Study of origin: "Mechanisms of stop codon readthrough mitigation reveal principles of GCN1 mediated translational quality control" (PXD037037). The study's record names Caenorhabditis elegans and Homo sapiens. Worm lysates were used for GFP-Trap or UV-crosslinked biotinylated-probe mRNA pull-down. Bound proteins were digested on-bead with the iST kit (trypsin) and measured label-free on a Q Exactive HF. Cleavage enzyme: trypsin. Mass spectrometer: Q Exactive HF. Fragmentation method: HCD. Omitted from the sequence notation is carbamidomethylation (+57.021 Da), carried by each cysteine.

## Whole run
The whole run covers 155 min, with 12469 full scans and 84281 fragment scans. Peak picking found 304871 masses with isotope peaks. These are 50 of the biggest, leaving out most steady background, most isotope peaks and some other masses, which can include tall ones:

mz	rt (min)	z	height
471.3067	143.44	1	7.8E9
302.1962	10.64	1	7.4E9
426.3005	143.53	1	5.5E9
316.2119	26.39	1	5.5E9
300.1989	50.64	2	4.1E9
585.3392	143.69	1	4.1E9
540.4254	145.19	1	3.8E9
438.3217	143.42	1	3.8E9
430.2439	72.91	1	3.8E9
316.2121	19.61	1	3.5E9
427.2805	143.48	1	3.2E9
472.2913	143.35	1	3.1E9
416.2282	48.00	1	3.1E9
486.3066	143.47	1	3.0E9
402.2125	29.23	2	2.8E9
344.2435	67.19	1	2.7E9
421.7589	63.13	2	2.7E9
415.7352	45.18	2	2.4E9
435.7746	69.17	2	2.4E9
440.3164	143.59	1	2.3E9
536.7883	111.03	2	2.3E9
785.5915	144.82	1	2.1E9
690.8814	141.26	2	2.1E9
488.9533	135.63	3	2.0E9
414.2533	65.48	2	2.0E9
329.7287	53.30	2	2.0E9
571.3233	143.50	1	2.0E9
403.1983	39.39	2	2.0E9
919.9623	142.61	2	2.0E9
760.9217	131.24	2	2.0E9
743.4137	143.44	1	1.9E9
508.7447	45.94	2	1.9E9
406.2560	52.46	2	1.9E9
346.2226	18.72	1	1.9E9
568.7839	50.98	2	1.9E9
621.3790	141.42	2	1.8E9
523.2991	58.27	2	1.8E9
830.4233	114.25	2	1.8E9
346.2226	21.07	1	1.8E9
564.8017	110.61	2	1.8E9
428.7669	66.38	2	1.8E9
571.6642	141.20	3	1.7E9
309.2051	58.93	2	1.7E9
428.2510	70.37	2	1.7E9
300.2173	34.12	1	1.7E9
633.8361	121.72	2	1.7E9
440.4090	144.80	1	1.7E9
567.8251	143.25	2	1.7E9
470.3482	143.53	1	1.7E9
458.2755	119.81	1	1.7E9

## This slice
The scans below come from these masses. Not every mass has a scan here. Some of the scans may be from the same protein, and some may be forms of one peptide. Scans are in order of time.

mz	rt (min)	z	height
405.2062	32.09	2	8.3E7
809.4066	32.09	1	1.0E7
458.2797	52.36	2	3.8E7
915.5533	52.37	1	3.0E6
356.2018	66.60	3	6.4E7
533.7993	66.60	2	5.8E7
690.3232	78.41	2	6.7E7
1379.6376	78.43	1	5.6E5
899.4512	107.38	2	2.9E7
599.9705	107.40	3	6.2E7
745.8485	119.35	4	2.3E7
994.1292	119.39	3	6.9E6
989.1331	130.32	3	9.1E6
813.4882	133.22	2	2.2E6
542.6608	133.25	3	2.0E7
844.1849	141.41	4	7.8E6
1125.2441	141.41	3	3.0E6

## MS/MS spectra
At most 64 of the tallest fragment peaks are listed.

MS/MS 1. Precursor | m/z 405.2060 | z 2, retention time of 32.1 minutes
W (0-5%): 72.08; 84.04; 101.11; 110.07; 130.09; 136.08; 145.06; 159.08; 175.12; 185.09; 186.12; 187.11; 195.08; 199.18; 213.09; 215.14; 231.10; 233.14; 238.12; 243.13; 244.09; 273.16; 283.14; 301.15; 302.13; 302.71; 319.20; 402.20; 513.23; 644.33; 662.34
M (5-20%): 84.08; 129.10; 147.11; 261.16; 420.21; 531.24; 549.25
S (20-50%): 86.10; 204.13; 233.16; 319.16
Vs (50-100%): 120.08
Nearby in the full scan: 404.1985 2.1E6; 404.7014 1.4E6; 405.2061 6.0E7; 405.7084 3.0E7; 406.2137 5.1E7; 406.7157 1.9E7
Best hit: FLETN(+0.98)GK (0.99)
Assigned peaks:
84.04,imm(E-H2O)
84.08,imm(K-NH3)
86.10,imm(L/I)
101.11,imm(K)
120.08,imm(F)
129.10,y1-H2O
130.09,y1-NH3
147.11,y1
186.12,y2-H2O
187.11,y2-NH3
204.13,y2
213.09,int(ET-H2O)
215.14,int(LE-CO)
231.10,int(ET)
233.16,a2
243.13,int(LE)
261.16,b2
301.15,y3-H2O
302.13,y3-NH3
319.16,y3
402.20,y4-H2O
420.21,y4
531.24,y5-H2O
549.25,y5
644.33,y6-H2O
662.34,y6

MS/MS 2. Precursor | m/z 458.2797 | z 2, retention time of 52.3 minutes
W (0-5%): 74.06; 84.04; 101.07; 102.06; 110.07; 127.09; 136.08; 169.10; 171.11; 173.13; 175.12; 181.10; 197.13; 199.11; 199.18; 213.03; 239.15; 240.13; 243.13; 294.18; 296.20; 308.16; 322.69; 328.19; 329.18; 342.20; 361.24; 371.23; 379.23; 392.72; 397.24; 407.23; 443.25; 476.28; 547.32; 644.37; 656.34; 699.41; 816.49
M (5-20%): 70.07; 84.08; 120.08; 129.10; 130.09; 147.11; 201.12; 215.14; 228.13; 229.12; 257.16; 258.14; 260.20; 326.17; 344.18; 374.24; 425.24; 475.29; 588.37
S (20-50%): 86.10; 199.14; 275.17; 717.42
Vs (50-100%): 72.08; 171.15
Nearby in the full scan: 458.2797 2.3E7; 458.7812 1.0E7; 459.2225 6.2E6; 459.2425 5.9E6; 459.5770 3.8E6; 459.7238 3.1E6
Best hit: VVEITVQK (0.99)
Assigned peaks:
72.08,imm(V)
74.06,imm(T)
84.04,imm(E-H2O)
84.08,imm(K-NH3)
86.10,imm(L/I)
101.07,imm(Q)
102.06,imm(E)
129.10,y1-H2O
130.09,y1-NH3
147.11,y1
171.15,a2
173.13,int(TV-CO)
197.13,int(IT-H2O)
199.14,b2
201.12,int(TV)
215.14,int(IT)
228.13,int(VQ)
229.12,int(VE)
243.13,int(EI)
257.16,y2-H2O
258.14,y2-NH3
275.17,y2
326.17,int(EIT-H2O)
328.19,b3
329.18,int(TVQ)
342.20,int(VEI)
344.18,int(EIT)
374.24,y3
443.25,int(VEIT)
475.29,y4
588.37,y5
699.41,y6-H2O
717.42,y6
816.49,y7

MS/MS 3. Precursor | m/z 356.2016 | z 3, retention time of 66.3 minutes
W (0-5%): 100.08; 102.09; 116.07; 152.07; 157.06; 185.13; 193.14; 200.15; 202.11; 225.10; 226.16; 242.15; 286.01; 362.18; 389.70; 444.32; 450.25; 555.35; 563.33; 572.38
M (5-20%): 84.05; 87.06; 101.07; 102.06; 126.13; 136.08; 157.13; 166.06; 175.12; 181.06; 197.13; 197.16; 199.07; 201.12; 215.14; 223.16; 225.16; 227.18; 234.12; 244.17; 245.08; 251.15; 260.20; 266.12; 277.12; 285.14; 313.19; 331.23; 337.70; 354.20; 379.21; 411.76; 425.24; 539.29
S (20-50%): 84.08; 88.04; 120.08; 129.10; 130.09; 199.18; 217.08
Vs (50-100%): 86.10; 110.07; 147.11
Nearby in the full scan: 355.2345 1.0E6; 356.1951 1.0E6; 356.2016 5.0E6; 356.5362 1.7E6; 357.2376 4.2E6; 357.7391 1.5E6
Best hit: DELHQIALK (0.99)
Assigned peaks:
84.05,imm(E-H2O)
84.08,imm(K-NH3)
86.10,imm(L/I)
88.04,a1
101.07,imm(Q)
102.06,imm(E)
110.07,imm(H)
129.10,y1-H2O
130.09,y1-NH3
147.11,y1
157.13,int(IA-CO)
185.13,int(IA)
217.08,a2
223.16,int(LH-CO)
242.15,int(QI)
245.08,b2
251.15,int(LH)
260.20,y2
266.12,int(HQ)
313.19,int(QIA)
331.23,y3
379.21,int(LHQ)
411.76,y7^2
444.32,y4
450.25,int(HQIA)
555.35,y5-NH3
572.38,y5

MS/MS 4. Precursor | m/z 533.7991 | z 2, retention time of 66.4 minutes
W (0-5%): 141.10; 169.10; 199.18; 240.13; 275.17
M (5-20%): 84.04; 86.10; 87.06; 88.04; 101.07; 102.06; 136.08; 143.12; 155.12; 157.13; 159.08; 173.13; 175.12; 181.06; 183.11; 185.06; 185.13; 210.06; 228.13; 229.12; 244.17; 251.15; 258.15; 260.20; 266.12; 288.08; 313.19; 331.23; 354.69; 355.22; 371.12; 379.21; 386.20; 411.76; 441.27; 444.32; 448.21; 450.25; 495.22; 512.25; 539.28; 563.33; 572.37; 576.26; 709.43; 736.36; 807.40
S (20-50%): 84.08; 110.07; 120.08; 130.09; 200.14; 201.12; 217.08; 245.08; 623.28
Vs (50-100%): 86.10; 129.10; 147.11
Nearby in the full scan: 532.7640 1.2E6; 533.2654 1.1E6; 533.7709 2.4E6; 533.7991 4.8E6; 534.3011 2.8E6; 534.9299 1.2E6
The same neutral mass as scan 3, at another charge and at about the same time. The peaks in common include that scan's b2, y1, y2, y3, y4, y5 and y7^2.
Best hit: DELHQIALK (0.99)
Assigned peaks:
84.04,imm(E-H2O)
84.08,imm(K-NH3)
86.10,imm(L/I)
88.04,a1
101.07,imm(Q)
102.06,imm(E)
110.07,imm(H)
129.10,y1-H2O
130.09,y1-NH3
147.11,y1
157.13,int(IA-CO)
185.13,int(IA)
217.08,a2
245.08,b2
251.15,int(LH)
260.20,y2
266.12,int(HQ)
313.19,int(QIA)
331.23,y3
355.22,y6^2
379.21,int(LHQ)
411.76,y7^2
444.32,y4
450.25,int(HQIA)
495.22,b4
572.37,y5
623.28,b5
709.43,y6
736.36,b6
807.40,b7

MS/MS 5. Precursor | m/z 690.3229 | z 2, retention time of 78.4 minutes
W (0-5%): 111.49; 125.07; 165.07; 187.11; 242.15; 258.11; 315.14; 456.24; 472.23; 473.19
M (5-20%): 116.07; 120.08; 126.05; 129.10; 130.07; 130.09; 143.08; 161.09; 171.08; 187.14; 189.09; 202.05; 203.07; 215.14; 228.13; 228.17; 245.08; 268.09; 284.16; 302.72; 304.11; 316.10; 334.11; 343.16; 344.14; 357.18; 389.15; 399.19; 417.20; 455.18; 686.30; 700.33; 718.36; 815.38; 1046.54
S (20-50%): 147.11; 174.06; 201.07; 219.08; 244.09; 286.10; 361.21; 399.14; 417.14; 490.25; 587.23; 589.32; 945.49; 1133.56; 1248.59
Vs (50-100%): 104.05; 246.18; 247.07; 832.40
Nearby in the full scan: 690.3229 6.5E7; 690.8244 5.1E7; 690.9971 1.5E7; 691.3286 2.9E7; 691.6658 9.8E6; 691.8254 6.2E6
Best hit: MDSTLNEVEDVK (0.99)
Assigned peaks:
104.05,imm(M)
129.10,y1-H2O
130.09,y1-NH3
147.11,y1
161.09,int(ST-CO)
171.08,int(ST-H2O)
187.14,int(TL-CO)
189.09,int(ST)
203.07,int(DS)
215.14,int(TL)
219.08,a2
228.13,int(LN)
228.17,y2-H2O
244.09,int(NE)
245.08,int(ED)
246.18,y2
247.07,b2
286.10,int(DST-H2O)
304.11,int(DST)
316.10,b3-H2O
334.11,b3
343.16,int(NEV)
344.14,int(VED)
357.18,int(LNE)
361.21,y3
417.14,b4-H2O
417.20,int(DSTL)
456.24,int(LNEV)
473.19,int(EVED)
490.25,y4
589.32,y5
718.36,y6
815.38,y7-NH3
832.40,y7
945.49,y8
1046.54,y9
1133.56,y10
1248.59,y11

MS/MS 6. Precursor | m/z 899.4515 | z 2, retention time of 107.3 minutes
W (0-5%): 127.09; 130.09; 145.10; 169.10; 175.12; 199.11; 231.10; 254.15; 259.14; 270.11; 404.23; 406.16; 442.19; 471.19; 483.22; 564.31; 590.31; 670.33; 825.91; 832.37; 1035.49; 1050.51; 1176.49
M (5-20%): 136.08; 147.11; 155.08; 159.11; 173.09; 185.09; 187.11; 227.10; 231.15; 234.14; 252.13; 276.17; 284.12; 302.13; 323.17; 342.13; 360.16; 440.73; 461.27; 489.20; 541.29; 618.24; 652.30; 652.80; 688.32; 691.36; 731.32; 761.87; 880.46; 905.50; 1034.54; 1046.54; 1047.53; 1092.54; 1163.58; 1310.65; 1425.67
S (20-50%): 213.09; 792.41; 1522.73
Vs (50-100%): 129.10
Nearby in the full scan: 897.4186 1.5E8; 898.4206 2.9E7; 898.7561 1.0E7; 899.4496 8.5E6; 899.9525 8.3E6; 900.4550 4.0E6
Best hit: FKPDFEEITTENISK (0.99)
Assigned peaks:
129.10,y1-H2O
130.09,y1-NH3
147.11,y1
234.14,y2
259.14,b2-NH3
276.17,b2
360.16,int(PDF)
406.16,int(FEE)
461.27,y4
489.20,int(PDFE)
590.31,y5
618.24,int(PDFEE)
691.36,y6
731.32,int(PDFEEI)
761.87,y13^2
792.41,y7
825.91,y14^2
905.50,y8
1034.54,y9
1163.58,y10
1310.65,y11
1425.67,y12
1522.73,y13

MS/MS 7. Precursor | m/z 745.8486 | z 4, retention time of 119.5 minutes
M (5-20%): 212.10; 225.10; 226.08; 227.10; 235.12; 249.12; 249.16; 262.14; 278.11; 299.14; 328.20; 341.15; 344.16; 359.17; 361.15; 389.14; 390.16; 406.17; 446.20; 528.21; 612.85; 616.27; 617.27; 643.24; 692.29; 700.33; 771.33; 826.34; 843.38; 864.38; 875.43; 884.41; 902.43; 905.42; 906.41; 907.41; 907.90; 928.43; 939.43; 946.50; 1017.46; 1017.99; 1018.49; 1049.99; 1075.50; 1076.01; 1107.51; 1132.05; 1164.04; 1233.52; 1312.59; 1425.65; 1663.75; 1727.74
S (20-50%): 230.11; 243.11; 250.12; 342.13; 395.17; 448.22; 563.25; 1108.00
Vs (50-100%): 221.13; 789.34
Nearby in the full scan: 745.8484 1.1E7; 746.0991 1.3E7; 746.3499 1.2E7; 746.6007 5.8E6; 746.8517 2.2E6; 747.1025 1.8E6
Best hit: FTQNYLDGSVKPHLM(+15.99)SEDIPEDWDK (0.99)
Assigned peaks:
212.10,int(TQ-H2O)
221.13,a2
227.10,int(PE)
230.11,int(TQ)
235.12,int(PH)
243.11,int(QN)
249.12,b2
250.12,int(NY-CO)
262.14,y2
278.11,int(NY)
342.13,int(PED)
344.16,int(TQN)
359.17,b3-H2O
395.17,y6^2
406.17,int(QNY)
448.22,y3
528.21,int(PEDW)
563.25,y4
617.27,y10^2
643.24,int(PEDWD)
692.29,y5
700.33,y18^3
771.33,y6-H2O
789.34,y6
864.38,y14^2
884.41,y7-H2O
902.43,y7
928.43,y15^2
939.43,b8
1017.46,y8
1017.99,y18-CH4SO^2
1018.49,y18-CH4SO^2 13C
1049.99,y18^2
1075.50,y19-CH4SO^2
1076.01,y19-CH4SO^2 13C
1107.51,y19^2
1108.00,y19^2 13C
1132.05,y20-CH4SO^2
1164.04,y20^2
1233.52,y10
1727.74,y14

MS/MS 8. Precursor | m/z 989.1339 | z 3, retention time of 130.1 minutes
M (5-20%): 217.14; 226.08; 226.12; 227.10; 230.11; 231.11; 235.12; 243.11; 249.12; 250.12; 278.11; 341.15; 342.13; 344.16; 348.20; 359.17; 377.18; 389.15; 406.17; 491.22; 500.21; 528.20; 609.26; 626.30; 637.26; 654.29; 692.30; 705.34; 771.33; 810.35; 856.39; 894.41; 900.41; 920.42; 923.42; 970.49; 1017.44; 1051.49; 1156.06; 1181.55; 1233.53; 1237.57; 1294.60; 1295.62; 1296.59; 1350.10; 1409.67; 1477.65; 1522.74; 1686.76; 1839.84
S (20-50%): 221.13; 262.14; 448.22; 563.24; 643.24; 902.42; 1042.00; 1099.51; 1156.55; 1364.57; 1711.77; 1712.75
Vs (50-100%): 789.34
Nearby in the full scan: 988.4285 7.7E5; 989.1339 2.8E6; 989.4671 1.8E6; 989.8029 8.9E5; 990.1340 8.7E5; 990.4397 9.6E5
Best hit: FTQNYLDGSVKPHLMSEDIPEDWDK selected as M+1 (0.99)
Assigned peaks:
221.13,a2
227.10,int(PE)
230.11,int(TQ)
231.11,b2-H2O
235.12,int(PH)
243.11,int(QN)
249.12,b2
250.12,int(NY-CO)
262.14,y2
278.11,int(NY)
342.13,int(PED)
344.16,int(TQN)
348.20,int(PHL)
359.17,b3-H2O
377.18,b3
406.17,int(QNY)
448.22,y3
491.22,b4
563.24,y4
626.30,a5
637.26,b5-NH3
643.24,int(PEDWD)
654.29,b5
692.30,y5
771.33,y6-H2O
789.34,y6
856.39,y14^2
902.42,y7
920.42,y15^2
1042.00,y18^2
1099.51,y19^2
1156.06,y20^2
1233.53,y10
1237.57,y21^2
1294.60,y22^2
1350.10,y23-NH3^2
1364.57,y11
1477.65,y12
1711.77,y14
1839.84,y15

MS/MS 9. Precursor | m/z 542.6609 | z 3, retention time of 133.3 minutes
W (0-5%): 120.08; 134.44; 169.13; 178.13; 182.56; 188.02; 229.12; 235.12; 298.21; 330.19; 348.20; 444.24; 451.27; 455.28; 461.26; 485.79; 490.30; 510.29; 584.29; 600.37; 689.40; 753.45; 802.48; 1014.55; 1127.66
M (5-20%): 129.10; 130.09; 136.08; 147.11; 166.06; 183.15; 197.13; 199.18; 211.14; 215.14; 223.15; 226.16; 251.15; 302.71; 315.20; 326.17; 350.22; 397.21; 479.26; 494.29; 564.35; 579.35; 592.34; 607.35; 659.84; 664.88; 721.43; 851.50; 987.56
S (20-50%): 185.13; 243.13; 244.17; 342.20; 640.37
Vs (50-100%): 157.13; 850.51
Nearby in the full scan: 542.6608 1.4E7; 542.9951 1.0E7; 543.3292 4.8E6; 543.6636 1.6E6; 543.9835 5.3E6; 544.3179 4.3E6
Best hit: ALLEVIHPLPVEAPK (0.99)
Assigned peaks:
129.10,y1-H2O
130.09,y1-NH3
147.11,y1
157.13,a2
169.13,int(PV-CO)
183.15,int(PL-CO)
185.13,b2
197.13,int(PV)
211.14,int(PL)
215.14,int(LE-CO)
223.15,int(IH-CO)
226.16,y2-H2O
229.12,int(EV)
235.12,int(HP)
243.13,int(LE)
244.17,y2
251.15,int(IH)
298.21,b3
315.20,y3
326.17,int(PVE)
342.20,int(LEV)
348.20,int(IHP)
350.22,int(VIH)
397.21,int(PVEA)
444.24,y4
455.28,int(LLEV)
479.26,int(EVIH)
494.29,y9^2
607.35,int(PLPVEA)
640.37,y6
664.88,y12^2
721.43,y13^2
753.45,y7
850.51,y8
987.56,y9

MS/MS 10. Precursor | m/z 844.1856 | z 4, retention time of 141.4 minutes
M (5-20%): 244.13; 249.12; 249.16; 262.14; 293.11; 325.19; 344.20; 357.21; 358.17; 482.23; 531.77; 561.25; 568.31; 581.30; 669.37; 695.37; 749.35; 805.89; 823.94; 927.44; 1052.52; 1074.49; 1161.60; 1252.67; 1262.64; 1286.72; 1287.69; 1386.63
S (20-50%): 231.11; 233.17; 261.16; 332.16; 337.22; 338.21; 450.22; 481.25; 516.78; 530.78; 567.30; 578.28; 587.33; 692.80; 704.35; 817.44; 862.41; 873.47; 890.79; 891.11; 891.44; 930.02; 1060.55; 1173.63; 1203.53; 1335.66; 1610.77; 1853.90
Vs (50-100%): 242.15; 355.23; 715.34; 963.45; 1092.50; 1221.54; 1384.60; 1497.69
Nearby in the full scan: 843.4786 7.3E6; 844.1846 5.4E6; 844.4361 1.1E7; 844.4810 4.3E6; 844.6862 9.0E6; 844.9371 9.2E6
Best hit: QLLFTTPNLNQHISGVILYEETFHQSTDK (0.99)
Assigned peaks:
231.11,int(FT-H2O)
233.17,int(LF-CO)
242.15,b2
244.13,y2-H2O
249.12,int(FT)
261.16,int(LF)
262.14,y2
293.11,int(YE)
325.19,int(PNL)
337.22,b3-H2O
338.21,b3-NH3
355.23,b3
357.21,int(ISGV)
358.17,y6^2
450.22,y4
482.23,y8^2
561.25,y5-NH3
578.28,y5
692.80,y11^2
695.37,b12-H2O^2
704.35,int(PNLNQH)
715.34,y6
749.35,y12^2
805.89,y13^2
823.94,b15-H2O^2
862.41,y7
873.47,b16-H2O^2
930.02,b17-H2O^2
963.45,y8
1052.52,y18^2
1074.49,y9-H2O
1092.50,y9
1203.53,y10-H2O
1221.54,y10
1252.67,b11-H2O
1335.66,y23^2
1384.60,y11
1497.69,y12
1610.77,y13
1853.90,y16

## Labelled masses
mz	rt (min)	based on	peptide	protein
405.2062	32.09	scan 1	FLETN(+0.98)GK	pdi-2
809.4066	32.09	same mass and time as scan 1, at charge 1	FLETN(+0.98)GK	pdi-2
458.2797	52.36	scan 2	VVEITVQK	daf-41
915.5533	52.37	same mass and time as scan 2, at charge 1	VVEITVQK	daf-41
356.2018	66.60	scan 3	DELHQIALK	aldo-2
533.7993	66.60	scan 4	DELHQIALK	aldo-2
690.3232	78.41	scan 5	MDSTLNEVEDVK	pdi-2
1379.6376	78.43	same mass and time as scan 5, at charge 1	MDSTLNEVEDVK	pdi-2
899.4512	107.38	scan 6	FKPDFEEITTENISK	pdi-2
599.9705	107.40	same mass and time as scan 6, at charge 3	FKPDFEEITTENISK	pdi-2
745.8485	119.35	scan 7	FTQNYLDGSVKPHLM(+15.99)SEDIPEDWDK	pdi-2
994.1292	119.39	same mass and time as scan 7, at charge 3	FTQNYLDGSVKPHLM(+15.99)SEDIPEDWDK	pdi-2
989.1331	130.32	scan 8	FTQNYLDGSVKPHLMSEDIPEDWDK selected as M+1	pdi-2
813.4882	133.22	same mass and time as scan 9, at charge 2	ALLEVIHPLPVEAPK	twf-2
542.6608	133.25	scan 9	ALLEVIHPLPVEAPK	twf-2
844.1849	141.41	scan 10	QLLFTTPNLNQHISGVILYEETFHQSTDK	aldo-2
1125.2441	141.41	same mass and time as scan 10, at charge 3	QLLFTTPNLNQHISGVILYEETFHQSTDK	aldo-2

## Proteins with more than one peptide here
- Scans 1, 5, 6, 7 and 8: 4 peptides of Protein disulfide-isomerase 2 (pdi-2, Q17770). These scans cover residues 323-362, 421-432 and 464-470 of its 493 residues.
- Scans 3, 4 and 10: 2 peptides of Fructose-bisphosphate aldolase 2 (aldo-2, P46563). These scans cover residues 18-26 and 65-93 of its 366 residues.